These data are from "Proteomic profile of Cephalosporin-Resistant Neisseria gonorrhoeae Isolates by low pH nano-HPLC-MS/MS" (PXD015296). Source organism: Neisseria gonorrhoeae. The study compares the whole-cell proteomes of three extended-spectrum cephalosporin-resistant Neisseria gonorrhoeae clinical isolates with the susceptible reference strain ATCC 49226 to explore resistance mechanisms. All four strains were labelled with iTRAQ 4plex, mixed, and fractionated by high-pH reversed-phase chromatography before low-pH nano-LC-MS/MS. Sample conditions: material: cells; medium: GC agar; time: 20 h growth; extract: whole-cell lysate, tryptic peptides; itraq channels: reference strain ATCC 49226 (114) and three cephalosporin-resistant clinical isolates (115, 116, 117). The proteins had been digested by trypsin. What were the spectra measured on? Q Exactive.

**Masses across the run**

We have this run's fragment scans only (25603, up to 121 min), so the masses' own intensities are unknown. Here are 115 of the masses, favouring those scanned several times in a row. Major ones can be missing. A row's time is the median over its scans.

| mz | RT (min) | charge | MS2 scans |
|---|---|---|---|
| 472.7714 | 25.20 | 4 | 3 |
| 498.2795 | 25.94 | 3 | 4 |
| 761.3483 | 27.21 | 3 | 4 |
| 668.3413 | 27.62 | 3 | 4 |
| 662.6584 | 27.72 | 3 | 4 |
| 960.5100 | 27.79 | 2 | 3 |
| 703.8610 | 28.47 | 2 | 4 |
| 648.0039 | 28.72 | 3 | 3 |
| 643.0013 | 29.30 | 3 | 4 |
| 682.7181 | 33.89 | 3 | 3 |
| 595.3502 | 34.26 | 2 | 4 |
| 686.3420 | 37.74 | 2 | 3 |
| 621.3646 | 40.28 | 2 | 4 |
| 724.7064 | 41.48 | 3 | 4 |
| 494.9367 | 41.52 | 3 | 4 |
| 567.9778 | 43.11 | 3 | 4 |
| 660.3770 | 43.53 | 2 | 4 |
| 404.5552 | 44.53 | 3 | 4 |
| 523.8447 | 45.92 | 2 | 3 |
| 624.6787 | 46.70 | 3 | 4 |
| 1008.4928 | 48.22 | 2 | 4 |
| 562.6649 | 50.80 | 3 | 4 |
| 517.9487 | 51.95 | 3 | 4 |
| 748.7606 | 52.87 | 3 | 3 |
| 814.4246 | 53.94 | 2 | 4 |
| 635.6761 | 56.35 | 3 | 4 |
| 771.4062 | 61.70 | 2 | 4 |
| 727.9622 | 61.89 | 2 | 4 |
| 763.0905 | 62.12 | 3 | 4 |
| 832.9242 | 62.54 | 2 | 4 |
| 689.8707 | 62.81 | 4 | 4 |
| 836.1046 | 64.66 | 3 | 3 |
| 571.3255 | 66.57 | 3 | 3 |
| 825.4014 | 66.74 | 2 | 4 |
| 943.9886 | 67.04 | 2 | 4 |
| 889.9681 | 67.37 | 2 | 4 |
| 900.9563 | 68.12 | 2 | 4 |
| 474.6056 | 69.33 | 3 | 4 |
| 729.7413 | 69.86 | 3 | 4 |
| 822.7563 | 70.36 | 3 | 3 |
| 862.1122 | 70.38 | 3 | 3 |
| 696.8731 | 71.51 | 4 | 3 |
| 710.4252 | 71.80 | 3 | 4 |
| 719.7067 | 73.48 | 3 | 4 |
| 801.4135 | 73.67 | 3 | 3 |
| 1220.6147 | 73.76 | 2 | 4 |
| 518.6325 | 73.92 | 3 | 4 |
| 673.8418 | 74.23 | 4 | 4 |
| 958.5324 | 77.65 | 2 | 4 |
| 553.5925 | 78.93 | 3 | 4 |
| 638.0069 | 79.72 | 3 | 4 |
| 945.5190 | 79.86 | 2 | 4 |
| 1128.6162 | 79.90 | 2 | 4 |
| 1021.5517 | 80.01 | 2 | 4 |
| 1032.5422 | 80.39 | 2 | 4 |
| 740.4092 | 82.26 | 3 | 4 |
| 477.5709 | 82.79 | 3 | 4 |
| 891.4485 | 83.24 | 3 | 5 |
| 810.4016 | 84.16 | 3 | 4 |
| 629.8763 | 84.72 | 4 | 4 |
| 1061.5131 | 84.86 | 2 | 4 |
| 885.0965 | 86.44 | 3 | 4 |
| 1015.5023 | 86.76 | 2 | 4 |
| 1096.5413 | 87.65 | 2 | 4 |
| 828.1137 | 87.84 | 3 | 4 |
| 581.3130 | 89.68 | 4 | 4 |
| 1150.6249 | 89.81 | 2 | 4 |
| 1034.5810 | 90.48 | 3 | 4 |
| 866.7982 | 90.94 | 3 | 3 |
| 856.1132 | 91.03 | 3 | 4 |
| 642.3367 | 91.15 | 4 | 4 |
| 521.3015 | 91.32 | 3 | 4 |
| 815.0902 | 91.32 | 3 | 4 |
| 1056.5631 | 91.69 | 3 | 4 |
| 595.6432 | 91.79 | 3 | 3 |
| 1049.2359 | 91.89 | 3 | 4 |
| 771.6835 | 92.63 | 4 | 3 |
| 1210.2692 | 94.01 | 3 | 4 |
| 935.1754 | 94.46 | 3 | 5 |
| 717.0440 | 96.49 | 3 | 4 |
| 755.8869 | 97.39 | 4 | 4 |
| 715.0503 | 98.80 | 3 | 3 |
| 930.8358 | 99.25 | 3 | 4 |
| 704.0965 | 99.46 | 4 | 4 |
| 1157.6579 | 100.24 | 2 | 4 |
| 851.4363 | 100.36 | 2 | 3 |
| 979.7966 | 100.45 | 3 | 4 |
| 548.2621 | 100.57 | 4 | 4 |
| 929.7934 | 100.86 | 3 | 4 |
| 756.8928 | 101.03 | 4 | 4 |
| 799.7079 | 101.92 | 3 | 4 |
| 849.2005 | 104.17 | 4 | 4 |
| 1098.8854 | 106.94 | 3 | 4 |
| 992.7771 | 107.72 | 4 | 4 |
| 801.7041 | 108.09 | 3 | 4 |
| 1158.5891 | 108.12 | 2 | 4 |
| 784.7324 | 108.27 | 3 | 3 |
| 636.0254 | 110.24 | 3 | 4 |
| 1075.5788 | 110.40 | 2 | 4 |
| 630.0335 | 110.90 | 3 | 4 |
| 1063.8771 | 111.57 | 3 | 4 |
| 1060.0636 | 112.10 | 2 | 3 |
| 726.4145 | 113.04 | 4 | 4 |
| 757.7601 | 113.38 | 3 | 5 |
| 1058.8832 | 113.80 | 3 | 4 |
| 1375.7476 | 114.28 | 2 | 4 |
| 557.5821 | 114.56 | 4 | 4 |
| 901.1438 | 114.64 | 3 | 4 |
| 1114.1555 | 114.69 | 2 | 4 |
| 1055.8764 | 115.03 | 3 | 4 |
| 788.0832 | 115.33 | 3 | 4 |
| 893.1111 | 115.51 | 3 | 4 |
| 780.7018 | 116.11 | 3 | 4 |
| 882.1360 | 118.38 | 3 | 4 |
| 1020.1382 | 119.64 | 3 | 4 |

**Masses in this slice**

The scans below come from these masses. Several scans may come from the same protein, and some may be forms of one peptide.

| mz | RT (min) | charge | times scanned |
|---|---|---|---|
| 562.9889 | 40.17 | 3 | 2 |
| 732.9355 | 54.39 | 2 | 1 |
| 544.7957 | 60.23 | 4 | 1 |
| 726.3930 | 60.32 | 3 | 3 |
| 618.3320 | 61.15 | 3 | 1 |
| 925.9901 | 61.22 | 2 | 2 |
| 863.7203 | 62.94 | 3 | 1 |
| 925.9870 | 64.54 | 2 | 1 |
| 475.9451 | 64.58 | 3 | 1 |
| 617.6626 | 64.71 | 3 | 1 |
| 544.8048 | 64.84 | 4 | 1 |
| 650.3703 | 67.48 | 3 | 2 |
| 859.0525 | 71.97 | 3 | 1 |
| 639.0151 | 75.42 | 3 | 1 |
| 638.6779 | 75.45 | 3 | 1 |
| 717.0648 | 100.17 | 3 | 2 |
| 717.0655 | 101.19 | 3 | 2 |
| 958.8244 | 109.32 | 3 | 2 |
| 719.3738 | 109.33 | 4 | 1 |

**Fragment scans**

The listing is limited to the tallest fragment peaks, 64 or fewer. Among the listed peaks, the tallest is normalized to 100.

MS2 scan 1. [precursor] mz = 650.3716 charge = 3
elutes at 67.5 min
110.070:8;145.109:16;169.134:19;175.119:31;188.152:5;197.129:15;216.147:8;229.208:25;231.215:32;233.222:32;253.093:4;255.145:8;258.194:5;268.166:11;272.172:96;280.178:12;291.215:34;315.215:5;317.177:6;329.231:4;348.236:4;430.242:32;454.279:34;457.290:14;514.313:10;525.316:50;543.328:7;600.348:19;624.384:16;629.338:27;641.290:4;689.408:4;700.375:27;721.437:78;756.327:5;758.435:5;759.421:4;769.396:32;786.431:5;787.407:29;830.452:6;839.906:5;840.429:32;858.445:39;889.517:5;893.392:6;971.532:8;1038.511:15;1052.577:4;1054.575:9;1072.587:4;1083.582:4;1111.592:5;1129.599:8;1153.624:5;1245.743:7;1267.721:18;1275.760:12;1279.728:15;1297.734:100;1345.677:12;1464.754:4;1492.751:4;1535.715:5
Suggested sequence: [iTRAQ4plex]-IAQGN[Deamidated]ASALTGVPVAYK[iTRAQ4plex]
Reliability: 0.99
Matched peaks: 721.44 [y5] | 525.32 [y3] | 858.45 [b8] | 291.22 [y1] | 454.28 [y2] | 840.43 [b8-H2O] | 769.40 [b7-H2O] | 787.41 [b7] | 629.34 [b5] | 700.38 [b6] | 169.13 [int VP-CO] | 145.11 [intact tag] | 624.38 [y4] | 197.13 [int VP] | 457.29 [b3] | 268.17 [int PVA] | 514.31 [b4] | 1054.58 [b10-H2O] | 1129.60 [b11] | 971.53 [b9] | 830.45 [a8] | 1111.59 [b11-H2O] | 258.19 [b1] | 329.23 [b2] | 1072.59 [b10]

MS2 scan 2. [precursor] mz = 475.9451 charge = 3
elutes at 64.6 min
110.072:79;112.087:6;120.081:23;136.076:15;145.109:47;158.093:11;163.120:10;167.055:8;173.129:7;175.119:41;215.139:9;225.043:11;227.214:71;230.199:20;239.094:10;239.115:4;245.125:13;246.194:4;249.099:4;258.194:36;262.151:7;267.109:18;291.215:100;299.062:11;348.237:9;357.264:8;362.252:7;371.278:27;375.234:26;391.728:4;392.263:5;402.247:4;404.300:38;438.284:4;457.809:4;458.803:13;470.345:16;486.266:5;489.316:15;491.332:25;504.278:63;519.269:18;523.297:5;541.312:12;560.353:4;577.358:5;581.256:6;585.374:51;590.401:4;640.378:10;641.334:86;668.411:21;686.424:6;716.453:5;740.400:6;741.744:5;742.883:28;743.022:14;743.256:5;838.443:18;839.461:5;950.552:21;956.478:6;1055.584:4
Suggested sequence: [iTRAQ4plex]-ILVDTVHELSR
Reliability: 0.99
Matched peaks: 641.33 [y5] | 110.07 [imm. H] | 504.28 [y4] | 585.37 [b4] | 145.11 [intact tag] | 175.12 [y1] | 258.19 [b1] | 371.28 [b2] | 375.23 [y3] | 668.41 [b5-H2O] | 230.20 [a1] | 267.11 [int HE] | 519.27 [y9-H2O++] | 470.35 [b3] | 245.13 [y2-NH3] | 158.09 [y1-NH3] | 262.15 [y2] | 956.48 [y8] | 112.09 [imm. R-NH3] | 740.40 [y6] | 686.42 [b5] | 486.27 [y4-H2O] | 239.12 [int HE-CO] | 249.10 [int HE-H2O]

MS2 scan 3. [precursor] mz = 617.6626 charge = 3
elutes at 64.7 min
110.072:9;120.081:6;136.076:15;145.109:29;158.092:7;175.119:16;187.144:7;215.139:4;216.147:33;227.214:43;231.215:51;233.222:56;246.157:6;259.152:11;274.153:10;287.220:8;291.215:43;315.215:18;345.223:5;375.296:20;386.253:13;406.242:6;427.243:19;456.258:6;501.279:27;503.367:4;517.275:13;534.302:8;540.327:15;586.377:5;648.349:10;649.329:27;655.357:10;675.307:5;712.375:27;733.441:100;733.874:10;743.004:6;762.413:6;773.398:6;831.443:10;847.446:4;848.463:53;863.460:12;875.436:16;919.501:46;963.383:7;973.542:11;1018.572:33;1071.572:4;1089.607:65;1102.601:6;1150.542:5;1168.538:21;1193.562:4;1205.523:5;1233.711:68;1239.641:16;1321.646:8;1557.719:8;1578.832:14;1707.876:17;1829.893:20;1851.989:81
Suggested sequence: [iTRAQ4plex]-NPALN[Deamidated]GYITIDQDK[iTRAQ4plex]
Reliability: 0.99
Matched peaks: 291.22 [y1] | 145.11 [intact tag] | 712.38 [b6] | 649.33 [y4] | 427.24 [b3] | 875.44 [b7] | 136.08 [imm. Y] | 540.33 [b4] | 517.28 [y3-NH3] | 863.46 [y6] | 259.15 [b1] | 655.36 [b5] | 534.30 [y3] | 762.41 [y5] | 406.24 [y2] | 847.45 [a7]

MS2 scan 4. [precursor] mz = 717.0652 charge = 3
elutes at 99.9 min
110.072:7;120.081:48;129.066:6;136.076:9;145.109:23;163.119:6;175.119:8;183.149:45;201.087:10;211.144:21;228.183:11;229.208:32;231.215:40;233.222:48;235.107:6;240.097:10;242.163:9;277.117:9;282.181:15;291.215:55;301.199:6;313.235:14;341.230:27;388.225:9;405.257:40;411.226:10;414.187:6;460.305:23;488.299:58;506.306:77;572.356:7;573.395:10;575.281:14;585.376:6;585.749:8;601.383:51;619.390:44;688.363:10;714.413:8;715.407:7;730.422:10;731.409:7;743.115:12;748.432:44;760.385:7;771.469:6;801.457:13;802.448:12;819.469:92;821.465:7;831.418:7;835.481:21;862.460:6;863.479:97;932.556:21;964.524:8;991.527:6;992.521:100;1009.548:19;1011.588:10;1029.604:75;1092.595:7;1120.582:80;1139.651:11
Suggested sequence: [iTRAQ4plex]-PVFLDFEQPIAELTNK[iTRAQ4plex]
Reliability: 0.99
Matched peaks: 992.52 [b7] | 863.48 [b6] | 819.47 [y6] | 1120.58 [b8] | 506.31 [y3] | 1029.60 [y8] | 488.30 [b3] | 291.22 [y1] | 601.38 [b4] | 120.08 [imm. F] | 183.15 [int PI-CO] | 619.39 [y4] | 748.43 [y5] | 405.26 [y2] | 341.23 [b2] | 145.11 [intact tag] | 460.31 [a3] | 835.48 [a6] | 932.56 [y7] | 211.14 [int PI] | 282.18 [int PIA] | 313.24 [a2] | 801.46 [y6-H2O] | 802.45 [y6-NH3] | 1139.65 [y9-H2O] | 1011.59 [y8-H2O] | 411.23 [int PIAE] | 730.42 [y5-H2O] | 201.09 [int AE] | 277.12 [int FE] | 242.16 [b1] | 964.52 [a7] | 731.41 [y5-NH3]

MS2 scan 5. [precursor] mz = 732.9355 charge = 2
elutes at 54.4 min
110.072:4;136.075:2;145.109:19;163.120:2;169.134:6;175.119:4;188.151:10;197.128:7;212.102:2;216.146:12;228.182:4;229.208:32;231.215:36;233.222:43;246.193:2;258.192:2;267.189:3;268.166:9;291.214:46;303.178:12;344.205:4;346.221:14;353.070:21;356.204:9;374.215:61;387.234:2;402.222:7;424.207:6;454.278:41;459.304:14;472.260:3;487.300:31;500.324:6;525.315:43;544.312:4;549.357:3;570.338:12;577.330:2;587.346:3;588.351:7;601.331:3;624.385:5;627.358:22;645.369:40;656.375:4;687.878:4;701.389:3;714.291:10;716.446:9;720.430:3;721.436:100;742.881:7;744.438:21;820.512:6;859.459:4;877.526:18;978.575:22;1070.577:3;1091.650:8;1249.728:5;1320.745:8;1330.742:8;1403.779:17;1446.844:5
Relative to scan 1, this peptide measures about 484.24 Da lighter. The peaks in common include that scan's y1, y2, y3, y4 and y5. Moved by the same mass: that scan's b6 to 216.15 (b1 here), b7 to 303.18 (b2 here), b8 to 374.22 (b3 here), b9 to 487.30 (b4 here), b10 to 588.35 (b5 here).
Suggested sequence: [iTRAQ4plex]-ASALTGVPVAYK[iTRAQ4plex]
Reliability: 0.99
Matched peaks: 721.44 [y5] | 374.22 [b3] | 291.21 [y1] | 525.32 [y3] | 454.28 [y2] | 645.37 [b6] | 487.30 [b4] | 978.58 [y8] | 627.36 [b6-H2O] | 744.44 [b7] | 145.11 [intact tag] | 877.53 [y7] | 346.22 [a3] | 459.30 [a4] | 570.34 [b5-H2O] | 216.15 [b1] | 303.18 [b2] | 188.15 [a1] | 716.45 [a7] | 356.20 [b3-H2O] | 268.17 [int PVA] | 1091.65 [y9] | 588.35 [b5] | 197.13 [int VP] | 820.51 [y6] | 169.13 [int VP-CO] | 624.39 [y4] | 1249.73 [y11] | 136.08 [imm. Y]

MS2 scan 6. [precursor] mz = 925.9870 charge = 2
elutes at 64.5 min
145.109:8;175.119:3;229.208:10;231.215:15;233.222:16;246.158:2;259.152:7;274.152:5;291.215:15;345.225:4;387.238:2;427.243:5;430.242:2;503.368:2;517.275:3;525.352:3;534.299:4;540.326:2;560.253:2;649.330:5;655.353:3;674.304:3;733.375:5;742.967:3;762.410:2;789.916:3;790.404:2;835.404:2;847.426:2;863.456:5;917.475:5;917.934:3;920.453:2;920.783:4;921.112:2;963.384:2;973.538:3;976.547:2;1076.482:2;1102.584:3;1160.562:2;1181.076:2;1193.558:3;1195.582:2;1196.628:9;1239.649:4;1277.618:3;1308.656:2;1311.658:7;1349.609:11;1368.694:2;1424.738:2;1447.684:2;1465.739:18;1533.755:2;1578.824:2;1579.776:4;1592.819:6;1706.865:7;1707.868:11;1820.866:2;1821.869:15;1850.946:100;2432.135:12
Same neutral mass as scan 3, at another charge and at about the same time. Recurring here: that scan's b3, b4, b5, y1, y3, y4, y5 and y6.
Suggested sequence: [iTRAQ4plex]-NPALN[Deamidated]GYITIDQDK[iTRAQ4plex]
Reliability: 0.99
Matched peaks: 291.22 [y1] | 1196.63 [y9] | 145.11 [intact tag] | 259.15 [b1] | 1311.66 [y10] | 1592.82 [y13] | 427.24 [b3] | 863.46 [y6] | 649.33 [y4] | 917.48 [precursor-NH3++] | 534.30 [y3] | 517.28 [y3-NH3] | 655.35 [b5] | 540.33 [b4] | 762.41 [y5] | 976.55 [y7] | 1424.74 [y11]

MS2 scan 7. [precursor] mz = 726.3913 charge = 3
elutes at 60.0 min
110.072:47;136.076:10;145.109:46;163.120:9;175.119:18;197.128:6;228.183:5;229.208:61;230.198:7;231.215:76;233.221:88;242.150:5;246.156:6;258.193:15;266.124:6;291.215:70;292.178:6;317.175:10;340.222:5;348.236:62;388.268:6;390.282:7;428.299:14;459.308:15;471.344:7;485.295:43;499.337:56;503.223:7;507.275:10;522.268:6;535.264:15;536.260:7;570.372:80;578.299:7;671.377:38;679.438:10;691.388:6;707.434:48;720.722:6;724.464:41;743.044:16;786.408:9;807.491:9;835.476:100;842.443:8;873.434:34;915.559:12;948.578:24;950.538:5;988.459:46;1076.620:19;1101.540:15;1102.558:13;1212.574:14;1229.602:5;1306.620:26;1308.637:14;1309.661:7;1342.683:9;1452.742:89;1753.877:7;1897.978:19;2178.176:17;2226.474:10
Suggested sequence: [iTRAQ4plex]-ILGAAHQIQLN[Deamidated]SDWHGK[iTRAQ4plex]
Reliability: 0.99
Matched peaks: 1452.74 [y11-H2O] | 570.37 [b5] | 291.22 [y1] | 348.24 [y2] | 499.34 [b4] | 707.43 [b6] | 110.07 [imm. H] | 145.11 [intact tag] | 988.46 [y7] | 485.30 [y3] | 671.38 [y4] | 873.43 [y6] | 948.58 [b8] | 1101.54 [y8] | 258.19 [b1] | 428.30 [b3] | 1212.57 [y9-NH3] | 679.44 [a6] | 1342.68 [y10] | 786.41 [y5] | 230.20 [a1] | 471.34 [a4] | 720.72 [precursor-NH3+++] | 266.12 [int HQ] | 242.15 [int QI] | 1229.60 [y9]

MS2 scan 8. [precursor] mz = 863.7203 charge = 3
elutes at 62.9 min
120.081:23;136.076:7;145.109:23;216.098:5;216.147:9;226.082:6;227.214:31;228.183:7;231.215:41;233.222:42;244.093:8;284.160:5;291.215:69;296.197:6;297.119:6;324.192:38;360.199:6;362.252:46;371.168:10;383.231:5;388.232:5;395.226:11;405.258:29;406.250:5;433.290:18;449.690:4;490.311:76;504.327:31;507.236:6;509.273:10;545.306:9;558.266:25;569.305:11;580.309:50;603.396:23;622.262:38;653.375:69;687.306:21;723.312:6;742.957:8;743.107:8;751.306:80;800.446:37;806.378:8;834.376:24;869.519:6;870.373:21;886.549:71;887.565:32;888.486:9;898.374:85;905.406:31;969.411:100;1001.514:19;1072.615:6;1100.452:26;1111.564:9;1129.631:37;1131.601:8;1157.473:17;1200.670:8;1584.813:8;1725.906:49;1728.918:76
Suggested sequence: [iTRAQ4plex]-TNM[Oxidation]DEFAMGSTNENSFYGAAK[iTRAQ4plex]
Reliability: 0.99
Matched peaks: 969.41 [b7] | 898.37 [b6] | 751.31 [b5] | 490.31 [y4] | 291.22 [y1] | 653.38 [y5] | 362.25 [y2] | 622.26 [b4] | 800.45 [y6] | 1100.45 [b8] | 558.27 [b4-CH4SO] | 834.38 [b6-CH4SO] | 145.11 [intact tag] | 120.08 [imm. F] | 870.37 [a6] | 687.31 [b5-CH4SO] | 1001.51 [y8] | 433.29 [y3] | 1157.47 [b9] | 244.09 [int NE] | 136.08 [imm. Y] | 360.20 [b2] | 723.31 [a5] | 507.24 [b3] | 226.08 [int NE-H2O] | 216.10 [int TN]

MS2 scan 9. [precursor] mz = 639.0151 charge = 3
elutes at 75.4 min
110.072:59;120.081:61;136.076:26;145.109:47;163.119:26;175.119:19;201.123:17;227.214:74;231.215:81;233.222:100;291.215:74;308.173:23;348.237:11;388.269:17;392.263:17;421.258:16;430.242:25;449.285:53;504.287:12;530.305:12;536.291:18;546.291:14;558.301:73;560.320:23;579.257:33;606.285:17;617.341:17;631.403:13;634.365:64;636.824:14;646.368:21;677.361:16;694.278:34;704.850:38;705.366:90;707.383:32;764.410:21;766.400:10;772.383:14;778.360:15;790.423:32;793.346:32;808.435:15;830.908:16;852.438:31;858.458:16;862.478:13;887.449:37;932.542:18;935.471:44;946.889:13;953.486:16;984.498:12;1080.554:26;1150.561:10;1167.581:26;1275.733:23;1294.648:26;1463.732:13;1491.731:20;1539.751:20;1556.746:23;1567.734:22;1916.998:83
Suggested sequence: [iTRAQ4plex]-VGEQFFTVDIGQGTK[iTRAQ4plex] as its M+1 isotope
Reliability: 0.99
Matched peaks: 705.37 [b5] | 291.22 [y1] | 558.30 [b4] | 634.37 [y5] | 120.08 [imm. F] | 449.29 [y3] | 145.11 [intact tag] | 935.47 [b7-H2O] | 852.44 [b6] | 1167.58 [b9] | 430.24 [b3] | 560.32 [y4-NH3] | 392.26 [y2] | 617.34 [y5-NH3] | 953.49 [b7] | 862.48 [y7] | 530.31 [a4] | 1150.56 [b9-NH3]

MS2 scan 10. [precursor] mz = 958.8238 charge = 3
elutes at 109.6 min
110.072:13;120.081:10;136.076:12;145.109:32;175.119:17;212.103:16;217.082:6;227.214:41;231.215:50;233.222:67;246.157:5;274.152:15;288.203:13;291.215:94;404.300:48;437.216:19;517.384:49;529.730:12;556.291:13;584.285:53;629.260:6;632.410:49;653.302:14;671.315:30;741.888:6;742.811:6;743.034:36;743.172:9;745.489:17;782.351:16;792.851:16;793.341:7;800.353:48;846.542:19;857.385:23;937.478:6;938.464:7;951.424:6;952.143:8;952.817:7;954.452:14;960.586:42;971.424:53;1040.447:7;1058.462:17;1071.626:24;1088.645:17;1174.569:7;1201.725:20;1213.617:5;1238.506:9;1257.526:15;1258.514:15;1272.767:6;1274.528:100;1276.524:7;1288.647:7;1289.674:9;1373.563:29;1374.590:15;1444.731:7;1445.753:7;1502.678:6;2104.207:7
Suggested sequence: [iTRAQ4plex]-EYFSEGNSTDVQTALQNTIDLLK[iTRAQ4plex]
Reliability: 0.99
Matched peaks: 1274.53 [b10] | 291.22 [y1] | 584.29 [b3] | 971.42 [b7] | 632.41 [y4] | 517.38 [y3] | 800.35 [b5] | 404.30 [y2] | 960.59 [y7] | 145.11 [intact tag] | 671.32 [b4] | 1071.63 [y8-NH3] | 857.39 [b6] | 1201.73 [y9] | 846.54 [y6] | 437.22 [b2] | 1088.65 [y8] | 745.49 [y5] | 1058.46 [b8] | 782.35 [b5-H2O] | 274.15 [b1] | 653.30 [b4-H2O] | 556.29 [a3] | 136.08 [imm. Y] | 120.08 [imm. F] | 952.82 [precursor-H2O+++] | 1040.45 [b8-H2O] | 1272.77 [y10] | 217.08 [int SE] | 246.16 [a1]

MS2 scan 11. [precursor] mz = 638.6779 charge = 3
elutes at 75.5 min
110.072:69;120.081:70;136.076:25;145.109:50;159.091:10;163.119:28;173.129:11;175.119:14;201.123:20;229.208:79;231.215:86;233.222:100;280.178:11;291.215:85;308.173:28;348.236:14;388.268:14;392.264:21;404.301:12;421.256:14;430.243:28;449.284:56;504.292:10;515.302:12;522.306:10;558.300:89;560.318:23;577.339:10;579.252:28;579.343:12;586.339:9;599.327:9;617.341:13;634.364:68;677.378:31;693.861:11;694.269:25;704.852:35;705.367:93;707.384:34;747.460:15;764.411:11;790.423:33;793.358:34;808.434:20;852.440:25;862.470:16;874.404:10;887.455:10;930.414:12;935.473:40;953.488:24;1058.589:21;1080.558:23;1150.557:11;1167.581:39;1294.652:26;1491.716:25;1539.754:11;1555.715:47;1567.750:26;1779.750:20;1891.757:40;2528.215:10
Suggested sequence: [iTRAQ4plex]-VGEQFFTVDIGQGTK[iTRAQ4plex]
Reliability: 0.99
Matched peaks: 705.37 [b5] | 558.30 [b4] | 291.22 [y1] | 120.08 [imm. F] | 634.36 [y5] | 449.28 [y3] | 145.11 [intact tag] | 935.47 [b7-H2O] | 1167.58 [b9] | 677.38 [a5] | 430.24 [b3] | 852.44 [b6] | 953.49 [b7] | 560.32 [y4-NH3] | 392.26 [y2] | 862.47 [y7] | 747.46 [y6] | 617.34 [y5-NH3] | 1150.56 [b9-NH3] | 577.34 [y4]

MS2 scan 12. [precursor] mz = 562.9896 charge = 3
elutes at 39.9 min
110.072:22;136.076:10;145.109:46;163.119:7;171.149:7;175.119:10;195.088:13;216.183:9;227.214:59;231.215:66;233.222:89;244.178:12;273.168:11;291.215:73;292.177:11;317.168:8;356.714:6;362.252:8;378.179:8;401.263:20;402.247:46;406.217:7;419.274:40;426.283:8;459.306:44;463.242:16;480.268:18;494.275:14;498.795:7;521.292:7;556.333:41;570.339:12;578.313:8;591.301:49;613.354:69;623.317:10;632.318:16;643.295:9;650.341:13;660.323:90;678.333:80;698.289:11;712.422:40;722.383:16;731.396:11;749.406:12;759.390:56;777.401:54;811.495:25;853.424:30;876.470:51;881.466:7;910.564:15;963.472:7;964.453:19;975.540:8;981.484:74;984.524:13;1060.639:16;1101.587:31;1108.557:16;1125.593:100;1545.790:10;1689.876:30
Suggested sequence: [iTRAQ4plex]-FNGQSVVVVGHQK[iTRAQ4plex]
Reliability: 0.99
Matched peaks: 660.32 [b5-H2O] | 678.33 [b5] | 291.22 [y1] | 613.35 [y4] | 759.39 [b6-H2O] | 777.40 [b6] | 876.47 [b7] | 591.30 [b4] | 402.25 [y2-NH3] | 145.11 [intact tag] | 556.33 [y3] | 712.42 [y5] | 419.27 [y2] | 811.50 [y6] | 110.07 [imm. H] | 401.26 [y2-H2O] | 463.24 [b3] | 910.56 [y7] | 195.09 [int GH] | 650.34 [a5] | 749.41 [a6] | 292.18 [b1] | 975.54 [b8] | 406.22 [b2] | 356.71 [y5++]
Another precursor seems to contribute: [iTRAQ4plex]-QMVEVYGR (2+, m/z 563.30): 175.12 [y1] | 494.28 [y4] | 623.32 [y5] | 632.32 [b4] | 722.38 [y6] | 853.42 [y7]

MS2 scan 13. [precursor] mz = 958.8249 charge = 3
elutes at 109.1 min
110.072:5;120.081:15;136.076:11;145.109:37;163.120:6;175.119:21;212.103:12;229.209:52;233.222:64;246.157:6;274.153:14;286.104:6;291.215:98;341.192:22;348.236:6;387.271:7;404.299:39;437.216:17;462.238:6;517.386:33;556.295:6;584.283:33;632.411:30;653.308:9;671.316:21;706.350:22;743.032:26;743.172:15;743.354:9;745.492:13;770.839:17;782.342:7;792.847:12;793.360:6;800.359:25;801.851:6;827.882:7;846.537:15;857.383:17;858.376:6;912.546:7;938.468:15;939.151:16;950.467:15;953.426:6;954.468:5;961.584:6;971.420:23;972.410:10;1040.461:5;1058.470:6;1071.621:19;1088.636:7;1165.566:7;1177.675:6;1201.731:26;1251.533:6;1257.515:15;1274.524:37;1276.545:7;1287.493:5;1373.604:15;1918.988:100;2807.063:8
Same precursor as scan 10. Shared peaks include scan 10's y1, y2, y3, y4, y5, y6, y8 and y9.
Suggested sequence: [iTRAQ4plex]-EYFSEGNSTDVQTALQNTIDLLK[iTRAQ4plex]
Reliability: 0.99
Matched peaks: 291.22 [y1] | 404.30 [y2] | 145.11 [intact tag] | 1274.52 [b10] | 517.39 [y3] | 584.28 [b3] | 632.41 [y4] | 1201.73 [y9] | 800.36 [b5] | 971.42 [b7] | 671.32 [b4] | 1071.62 [y8-NH3] | 857.38 [b6] | 437.22 [b2] | 1373.60 [b11] | 846.54 [y6] | 120.08 [imm. F] | 1257.52 [b10-NH3] | 274.15 [b1] | 745.49 [y5] | 136.08 [imm. Y] | 653.31 [b4-H2O] | 387.27 [y2-NH3] | 1088.64 [y8] | 782.34 [b5-H2O] | 953.43 [b7-H2O] | 556.30 [a3] | 246.16 [a1] | 1058.47 [b8] | 1040.46 [b8-H2O]

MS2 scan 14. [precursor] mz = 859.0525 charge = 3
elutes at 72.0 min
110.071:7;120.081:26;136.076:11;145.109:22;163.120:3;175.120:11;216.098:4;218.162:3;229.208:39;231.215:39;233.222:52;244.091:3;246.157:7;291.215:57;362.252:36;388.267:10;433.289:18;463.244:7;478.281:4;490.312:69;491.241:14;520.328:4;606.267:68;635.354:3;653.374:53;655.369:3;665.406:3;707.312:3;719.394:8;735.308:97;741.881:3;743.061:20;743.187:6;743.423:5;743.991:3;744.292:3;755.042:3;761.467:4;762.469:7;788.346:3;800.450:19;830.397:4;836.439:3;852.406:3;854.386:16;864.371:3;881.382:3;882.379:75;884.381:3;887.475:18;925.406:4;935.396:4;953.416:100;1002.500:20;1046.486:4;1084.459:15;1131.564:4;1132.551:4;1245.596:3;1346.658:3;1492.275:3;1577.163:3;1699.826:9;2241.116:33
Suggested sequence: [iTRAQ4plex]-TNMDEFAMGSTNEN[Deamidated]SFYGAAK[iTRAQ4plex] as its M+1 isotope
Reliability: 0.85
Matched peaks: 953.42 [b7] | 735.31 [b5] | 882.38 [b6] | 490.31 [y4] | 606.27 [b4] | 291.22 [y1] | 653.37 [y5] | 362.25 [y2] | 120.08 [imm. F] | 145.11 [intact tag] | 1002.50 [y8] | 800.45 [y6] | 887.48 [y7] | 433.29 [y3] | 854.39 [a6] | 1084.46 [b8] | 491.24 [b3] | 136.08 [imm. Y] | 246.16 [b1] | 463.24 [a3] | 216.10 [int TN] | 707.31 [a5] | 864.37 [b6-H2O] | 1245.60 [y10] | 244.09 [int NE] | 218.16 [a1]

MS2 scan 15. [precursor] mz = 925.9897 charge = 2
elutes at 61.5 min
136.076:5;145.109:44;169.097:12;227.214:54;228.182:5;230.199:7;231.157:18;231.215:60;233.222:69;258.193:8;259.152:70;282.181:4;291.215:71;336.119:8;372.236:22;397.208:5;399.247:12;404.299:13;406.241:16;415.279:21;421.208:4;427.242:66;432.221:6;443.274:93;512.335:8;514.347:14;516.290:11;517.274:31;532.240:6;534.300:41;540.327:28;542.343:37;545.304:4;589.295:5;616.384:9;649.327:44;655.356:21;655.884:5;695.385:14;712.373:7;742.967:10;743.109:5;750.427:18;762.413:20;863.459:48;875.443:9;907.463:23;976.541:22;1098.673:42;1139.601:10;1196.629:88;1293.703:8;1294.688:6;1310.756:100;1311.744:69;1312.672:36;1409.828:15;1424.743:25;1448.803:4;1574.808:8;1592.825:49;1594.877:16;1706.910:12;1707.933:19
Same neutral mass as scan 3, in a different charge state, but 3 min earlier. The peaks in common include that scan's b6, b7, y1, y2, y3, y4, y5 and y6.
Suggested sequence: [iTRAQ4plex]-NPALN[Deamidated]GYITIDQDK[iTRAQ4plex]
Reliability: 0.99
Matched peaks: 1196.63 [y9] | 291.22 [y1] | 259.15 [b1] | 427.24 [b3] | 1592.83 [y13] | 863.46 [y6] | 649.33 [y4] | 145.11 [intact tag] | 534.30 [y3] | 517.27 [y3-NH3] | 540.33 [b4] | 1424.74 [y11] | 976.54 [y7] | 655.36 [b5] | 762.41 [y5] | 231.16 [a1] | 406.24 [y2] | 399.25 [a3] | 169.10 [int PA] | 516.29 [y3-H2O] | 1139.60 [y8] | 875.44 [b7] | 336.12 [int N[Deamidated]GY] | 512.34 [a4] | 1574.81 [y13-H2O] | 712.37 [b6] | 397.21 [int PALN[Deamidated]] | 136.08 [imm. Y] | 282.18 [int PAL]

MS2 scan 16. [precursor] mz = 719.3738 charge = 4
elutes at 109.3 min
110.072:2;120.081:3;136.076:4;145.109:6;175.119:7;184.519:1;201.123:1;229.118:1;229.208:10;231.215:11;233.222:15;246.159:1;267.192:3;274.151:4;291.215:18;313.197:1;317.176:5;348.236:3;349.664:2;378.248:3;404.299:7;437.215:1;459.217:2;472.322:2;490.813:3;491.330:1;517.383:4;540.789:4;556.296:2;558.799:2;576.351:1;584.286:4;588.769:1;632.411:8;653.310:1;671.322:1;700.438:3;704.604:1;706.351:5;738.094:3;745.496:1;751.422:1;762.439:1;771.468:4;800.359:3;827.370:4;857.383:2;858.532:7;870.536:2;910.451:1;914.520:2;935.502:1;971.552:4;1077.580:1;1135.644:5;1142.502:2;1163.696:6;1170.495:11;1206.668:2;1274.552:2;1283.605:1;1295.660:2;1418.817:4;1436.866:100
Same neutral mass as scan 13, in a different charge state and at about the same time. The peaks in common include scan 13's b4, b5, b6, y1, y2, y3, y4 and y5.
Suggested sequence: [iTRAQ4plex]-EYFSEGNSTDVQTALQNTIDLLK[iTRAQ4plex]
Reliability: 0.99
Matched peaks: 291.22 [y1] | 632.41 [y4] | 404.30 [y2] | 145.11 [intact tag] | 584.29 [b3] | 136.08 [imm. Y] | 274.15 [b1] | 517.38 [y3] | 120.08 [imm. F] | 800.36 [b5] | 556.30 [a3] | 857.38 [b6] | 745.50 [y5] | 437.22 [b2] | 246.16 [a1] | 653.31 [b4-H2O] | 671.32 [b4]

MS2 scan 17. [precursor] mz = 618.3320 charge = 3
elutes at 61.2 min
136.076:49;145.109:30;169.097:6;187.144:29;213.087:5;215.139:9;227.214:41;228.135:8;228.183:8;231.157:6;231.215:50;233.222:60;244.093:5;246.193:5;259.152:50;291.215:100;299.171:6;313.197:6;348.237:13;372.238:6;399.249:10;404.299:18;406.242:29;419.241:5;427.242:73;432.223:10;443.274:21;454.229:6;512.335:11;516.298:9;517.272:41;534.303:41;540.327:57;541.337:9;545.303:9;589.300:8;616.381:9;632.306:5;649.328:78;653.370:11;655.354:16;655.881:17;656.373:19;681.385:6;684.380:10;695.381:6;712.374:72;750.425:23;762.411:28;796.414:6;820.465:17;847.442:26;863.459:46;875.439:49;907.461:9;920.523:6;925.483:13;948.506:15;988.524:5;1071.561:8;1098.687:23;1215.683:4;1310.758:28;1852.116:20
Suggested sequence: [iTRAQ4plex]-NPALN[Deamidated]GYITIDQDK[iTRAQ4plex] as its M+2 isotope
Reliability: 0.90
Matched peaks: 291.22 [y1] | 649.33 [y4] | 427.24 [b3] | 712.37 [b6] | 540.33 [b4] | 259.15 [b1] | 875.44 [b7] | 136.08 [imm. Y] | 863.46 [y6] | 534.30 [y3] | 517.27 [y3-NH3] | 145.11 [intact tag] | 406.24 [y2] | 187.14 [int IT-CO] | 762.41 [y5] | 847.44 [a7] | 655.35 [b5] | 512.34 [a4] | 684.38 [a6] | 399.25 [a3] | 215.14 [int IT] | 1071.56 [b9-H2O] | 231.16 [a1] | 454.23 [int PALN[Deamidated]G] | 169.10 [int PA] | 244.09 [int DQ] | 632.31 [y4-NH3] | 988.52 [b8]

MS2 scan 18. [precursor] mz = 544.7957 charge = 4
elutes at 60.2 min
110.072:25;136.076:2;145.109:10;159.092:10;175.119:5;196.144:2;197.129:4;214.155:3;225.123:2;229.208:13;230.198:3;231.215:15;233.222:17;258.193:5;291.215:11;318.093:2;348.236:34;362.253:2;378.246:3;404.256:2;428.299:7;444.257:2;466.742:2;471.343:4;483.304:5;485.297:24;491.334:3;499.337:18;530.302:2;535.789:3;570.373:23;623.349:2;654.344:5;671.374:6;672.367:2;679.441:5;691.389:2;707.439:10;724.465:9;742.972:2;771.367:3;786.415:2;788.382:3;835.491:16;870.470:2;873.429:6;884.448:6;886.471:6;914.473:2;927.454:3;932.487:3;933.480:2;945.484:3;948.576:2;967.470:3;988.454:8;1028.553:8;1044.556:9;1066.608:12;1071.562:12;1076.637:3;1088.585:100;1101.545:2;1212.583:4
Compared with scan 7, the neutral mass is about 1.00 Da lighter. The peaks in common include that scan's b5, b6, b8, y1, y2, y3, y4 and y6.
Suggested sequence: [iTRAQ4plex]-ILGAAHQIQLNSDWHGK[iTRAQ4plex]
Reliability: 0.90
Matched peaks: 348.24 [y2] | 110.07 [imm. H] | 485.30 [y3] | 570.37 [b5] | 499.34 [b4] | 835.49 [b7] | 291.22 [y1] | 145.11 [intact tag] | 707.44 [b6] | 159.09 [imm. W] | 428.30 [b3] | 873.43 [y6] | 671.37 [y4] | 654.34 [y4-NH3] | 258.19 [b1] | 679.44 [a6] | 471.34 [a4] | 1076.64 [b9] | 230.20 [a1] | 948.58 [b8] | 530.30 [b9-NH3++]

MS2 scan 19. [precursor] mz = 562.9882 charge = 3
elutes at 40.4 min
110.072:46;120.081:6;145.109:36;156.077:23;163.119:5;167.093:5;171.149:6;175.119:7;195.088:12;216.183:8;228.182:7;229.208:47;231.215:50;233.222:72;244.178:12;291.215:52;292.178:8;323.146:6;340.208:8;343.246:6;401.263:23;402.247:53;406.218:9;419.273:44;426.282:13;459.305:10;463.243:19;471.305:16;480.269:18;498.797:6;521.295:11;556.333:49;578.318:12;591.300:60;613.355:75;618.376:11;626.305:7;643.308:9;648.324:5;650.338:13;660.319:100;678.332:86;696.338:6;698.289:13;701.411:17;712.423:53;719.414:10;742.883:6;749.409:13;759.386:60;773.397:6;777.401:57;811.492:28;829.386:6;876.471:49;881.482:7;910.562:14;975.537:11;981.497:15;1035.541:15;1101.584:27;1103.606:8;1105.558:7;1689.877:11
The same precursor as scan 12. Shared peaks include that scan's b8, y1, y2, y3, y4, y5, y6 and y7.
Suggested sequence: [iTRAQ4plex]-FNGQSVVVVGHQK[iTRAQ4plex]
Reliability: 0.99
Matched peaks: 660.32 [b5-H2O] | 678.33 [b5] | 613.36 [y4] | 591.30 [b4] | 759.39 [b6-H2O] | 777.40 [b6] | 712.42 [y5] | 402.25 [y2-NH3] | 291.22 [y1] | 556.33 [y3] | 876.47 [b7] | 110.07 [imm. H] | 419.27 [y2] | 145.11 [intact tag] | 811.49 [y6] | 401.26 [y2-H2O] | 463.24 [b3] | 910.56 [y7] | 749.41 [a6] | 650.34 [a5] | 195.09 [int GH] | 975.54 [b8] | 406.22 [b2] | 292.18 [b1] | 323.15 [int GHQ] | 120.08 [imm. F] | 167.09 [int GH-CO]

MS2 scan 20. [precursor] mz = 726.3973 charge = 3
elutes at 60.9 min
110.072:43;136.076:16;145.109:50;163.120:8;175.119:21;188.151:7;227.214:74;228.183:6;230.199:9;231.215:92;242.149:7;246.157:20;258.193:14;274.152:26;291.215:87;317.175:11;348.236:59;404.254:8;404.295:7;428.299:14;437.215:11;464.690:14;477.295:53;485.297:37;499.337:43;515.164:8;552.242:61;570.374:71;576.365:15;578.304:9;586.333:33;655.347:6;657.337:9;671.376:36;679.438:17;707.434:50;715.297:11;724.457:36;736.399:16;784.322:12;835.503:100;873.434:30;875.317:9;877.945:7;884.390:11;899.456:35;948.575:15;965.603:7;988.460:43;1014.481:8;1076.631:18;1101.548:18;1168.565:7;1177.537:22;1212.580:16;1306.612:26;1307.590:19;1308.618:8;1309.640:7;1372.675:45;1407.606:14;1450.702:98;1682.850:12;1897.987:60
The same precursor as scan 7. Recurring here: scan 7's b8, y1, y2, y3, y4, y6, y7 and y8.
Suggested sequence: [iTRAQ4plex]-ILGAAHQIQLN[Deamidated]SDWHGK[iTRAQ4plex]
Reliability: 0.99
Matched peaks: 291.22 [y1] | 570.37 [b5] | 348.24 [y2] | 707.43 [b6] | 145.11 [intact tag] | 499.34 [b4] | 988.46 [y7] | 110.07 [imm. H] | 485.30 [y3] | 671.38 [y4] | 873.43 [y6] | 1076.63 [b9] | 1101.55 [y8] | 679.44 [a6] | 1212.58 [y9-NH3] | 948.58 [b8] | 258.19 [b1] | 428.30 [b3] | 437.22 [y6++] | 230.20 [a1] | 242.15 [int QI]

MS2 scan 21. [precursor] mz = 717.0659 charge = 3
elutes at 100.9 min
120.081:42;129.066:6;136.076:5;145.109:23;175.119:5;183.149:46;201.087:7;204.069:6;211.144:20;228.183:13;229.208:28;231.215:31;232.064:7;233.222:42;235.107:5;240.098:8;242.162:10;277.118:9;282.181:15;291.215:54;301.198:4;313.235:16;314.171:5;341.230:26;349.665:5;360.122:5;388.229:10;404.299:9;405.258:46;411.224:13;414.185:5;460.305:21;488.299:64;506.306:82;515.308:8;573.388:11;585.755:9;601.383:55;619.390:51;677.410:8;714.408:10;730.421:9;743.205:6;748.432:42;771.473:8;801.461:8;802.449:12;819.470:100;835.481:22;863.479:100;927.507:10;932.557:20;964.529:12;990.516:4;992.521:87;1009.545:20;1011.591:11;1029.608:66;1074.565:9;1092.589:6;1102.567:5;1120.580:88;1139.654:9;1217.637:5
Same precursor as scan 4. Shared peaks include scan 4's y1, y2, y3, y4, y5, y6, y7 and y8.
Suggested sequence: [iTRAQ4plex]-PVFLDFEQPIAELTNK[iTRAQ4plex]
Reliability: 0.99
Matched peaks: 819.47 [y6] | 863.48 [b6] | 1120.58 [b8] | 992.52 [b7] | 506.31 [y3] | 1029.61 [y8] | 488.30 [b3] | 601.38 [b4] | 291.22 [y1] | 619.39 [y4] | 183.15 [int PI-CO] | 405.26 [y2] | 748.43 [y5] | 120.08 [imm. F] | 341.23 [b2] | 145.11 [intact tag] | 835.48 [a6] | 460.31 [a3] | 211.14 [int PI] | 932.56 [y7] | 313.24 [a2] | 282.18 [int PIA] | 411.22 [int PIAE] | 802.45 [y6-NH3] | 964.53 [a7] | 1011.59 [y8-H2O] | 573.39 [a4] | 388.23 [y2-NH3] | 242.16 [b1] | 730.42 [y5-H2O] | 1139.65 [y9-H2O] | 277.12 [int FE] | 515.31 [y8++] | 801.46 [y6-H2O] | 201.09 [int AE] | 1092.59 [a8] | 1217.64 [b9] | 1102.57 [b8-H2O] | 314.17 [int IAE]

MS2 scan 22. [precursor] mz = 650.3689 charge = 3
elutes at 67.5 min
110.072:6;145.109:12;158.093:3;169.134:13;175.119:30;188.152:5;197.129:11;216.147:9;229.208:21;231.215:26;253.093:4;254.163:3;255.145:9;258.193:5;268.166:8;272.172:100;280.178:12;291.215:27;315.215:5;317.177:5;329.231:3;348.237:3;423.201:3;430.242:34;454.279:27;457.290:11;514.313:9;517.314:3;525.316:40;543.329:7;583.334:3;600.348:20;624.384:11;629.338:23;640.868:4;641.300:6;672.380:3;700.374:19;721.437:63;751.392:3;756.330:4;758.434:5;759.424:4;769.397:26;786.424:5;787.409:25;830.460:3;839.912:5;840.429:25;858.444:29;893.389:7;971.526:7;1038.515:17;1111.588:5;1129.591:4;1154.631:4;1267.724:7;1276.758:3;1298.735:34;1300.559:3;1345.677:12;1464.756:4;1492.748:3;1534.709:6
Same precursor as scan 1 and at about the same time. The peaks in common include that scan's b8, b9, b11, y1, y2, y3, y4 and y5.
Suggested sequence: [iTRAQ4plex]-IAQGN[Deamidated]ASALTGVPVAYK[iTRAQ4plex]
Reliability: 0.99
Matched peaks: 721.44 [y5] | 525.32 [y3] | 858.44 [b8] | 291.22 [y1] | 454.28 [y2] | 769.40 [b7-H2O] | 840.43 [b8-H2O] | 787.41 [b7] | 629.34 [b5] | 700.37 [b6] | 169.13 [int VP-CO] | 145.11 [intact tag] | 457.29 [b3] | 624.38 [y4] | 197.13 [int VP] | 514.31 [b4] | 268.17 [int PVA] | 971.53 [b9] | 1111.59 [b11-H2O] | 258.19 [b1] | 1129.59 [b11] | 329.23 [b2] | 672.38 [a6]

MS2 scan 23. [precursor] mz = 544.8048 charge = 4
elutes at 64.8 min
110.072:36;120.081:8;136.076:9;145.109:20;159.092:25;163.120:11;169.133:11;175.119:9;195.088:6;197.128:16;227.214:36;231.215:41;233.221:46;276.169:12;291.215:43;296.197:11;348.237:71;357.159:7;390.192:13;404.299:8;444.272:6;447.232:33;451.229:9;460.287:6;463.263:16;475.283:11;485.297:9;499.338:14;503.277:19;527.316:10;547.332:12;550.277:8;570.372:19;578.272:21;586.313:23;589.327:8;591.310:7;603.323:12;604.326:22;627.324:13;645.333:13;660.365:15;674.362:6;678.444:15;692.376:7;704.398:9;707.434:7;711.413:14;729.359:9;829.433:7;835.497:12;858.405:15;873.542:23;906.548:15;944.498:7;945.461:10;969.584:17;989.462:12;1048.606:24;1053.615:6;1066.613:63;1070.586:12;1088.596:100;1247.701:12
The same precursor as scan 18, but 5 min later. Shared peaks include scan 18's b4, b5, b6, b7, y1, y2 and y3.
Suggested sequence: [iTRAQ4plex]-ILGAAHQIQLNSDWHGK[iTRAQ4plex]
Reliability: 0.90
Matched peaks: 1088.60 [precursor++] | 348.24 [y2] | 291.22 [y1] | 110.07 [imm. H] | 159.09 [imm. W] | 145.11 [intact tag] | 570.37 [b5] | 499.34 [b4] | 835.50 [b7] | 485.30 [y3] | 707.43 [b6]

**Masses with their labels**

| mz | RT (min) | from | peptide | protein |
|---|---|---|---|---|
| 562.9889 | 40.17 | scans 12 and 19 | [iTRAQ4plex]-FNGQSVVVVGHQK[iTRAQ4plex] | accA |
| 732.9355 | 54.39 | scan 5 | [iTRAQ4plex]-ASALTGVPVAYK[iTRAQ4plex] | gatA |
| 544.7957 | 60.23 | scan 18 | [iTRAQ4plex]-ILGAAHQIQLNSDWHGK[iTRAQ4plex] | gatA |
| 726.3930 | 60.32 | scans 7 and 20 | [iTRAQ4plex]-ILGAAHQIQLN[Deamidated]SDWHGK[iTRAQ4plex] | gatA |
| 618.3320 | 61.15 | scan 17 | [iTRAQ4plex]-NPALN[Deamidated]GYITIDQDK[iTRAQ4plex] as its M+2 isotope | gatA |
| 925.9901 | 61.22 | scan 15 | [iTRAQ4plex]-NPALN[Deamidated]GYITIDQDK[iTRAQ4plex] | gatA |
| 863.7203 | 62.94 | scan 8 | [iTRAQ4plex]-TNM[Oxidation]DEFAMGSTNENSFYGAAK[iTRAQ4plex] | gatA |
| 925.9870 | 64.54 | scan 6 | [iTRAQ4plex]-NPALN[Deamidated]GYITIDQDK[iTRAQ4plex] | gatA |
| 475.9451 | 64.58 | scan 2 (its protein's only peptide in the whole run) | [iTRAQ4plex]-ILVDTVHELSR | hemE (rests on one peptide) |
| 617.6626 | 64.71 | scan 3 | [iTRAQ4plex]-NPALN[Deamidated]GYITIDQDK[iTRAQ4plex] | gatA |
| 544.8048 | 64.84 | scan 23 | [iTRAQ4plex]-ILGAAHQIQLNSDWHGK[iTRAQ4plex] | gatA |
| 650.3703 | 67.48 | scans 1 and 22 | [iTRAQ4plex]-IAQGN[Deamidated]ASALTGVPVAYK[iTRAQ4plex] | gatA |
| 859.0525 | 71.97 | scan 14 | [iTRAQ4plex]-TNMDEFAMGSTNEN[Deamidated]SFYGAAK[iTRAQ4plex] as its M+1 isotope | gatA |
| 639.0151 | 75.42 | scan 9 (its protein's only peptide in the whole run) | [iTRAQ4plex]-VGEQFFTVDIGQGTK[iTRAQ4plex] as its M+1 isotope | yajC (rests on one peptide) |
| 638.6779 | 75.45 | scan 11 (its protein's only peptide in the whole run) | [iTRAQ4plex]-VGEQFFTVDIGQGTK[iTRAQ4plex] | yajC (rests on one peptide) |
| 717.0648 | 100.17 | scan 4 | [iTRAQ4plex]-PVFLDFEQPIAELTNK[iTRAQ4plex] | accA |
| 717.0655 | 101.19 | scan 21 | [iTRAQ4plex]-PVFLDFEQPIAELTNK[iTRAQ4plex] | accA |
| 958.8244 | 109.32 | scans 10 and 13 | [iTRAQ4plex]-EYFSEGNSTDVQTALQNTIDLLK[iTRAQ4plex] | gatA |
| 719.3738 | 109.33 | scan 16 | [iTRAQ4plex]-EYFSEGNSTDVQTALQNTIDLLK[iTRAQ4plex] | gatA |

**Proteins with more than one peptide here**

- Scans 1, 3, 5, 6, 7, 8, 10, 13, 14, 15, 16, 17, 18, 20, 22 and 23: 6 peptides of Glutamyl-tRNA(Gln) amidotransferase subunit A (gatA, Q5F8U8). These scans cover residues 35-48, 60-76, 119-139, 263-285 and 462-478 of its 481 residues.
- Scans 4, 12, 19 and 21: 2 peptides of Acetyl-coenzyme A carboxylase carboxyl transferase subunit alpha (accA, Q5F8F5). These scans cover residues 3-18 and 105-117 of its 319 residues.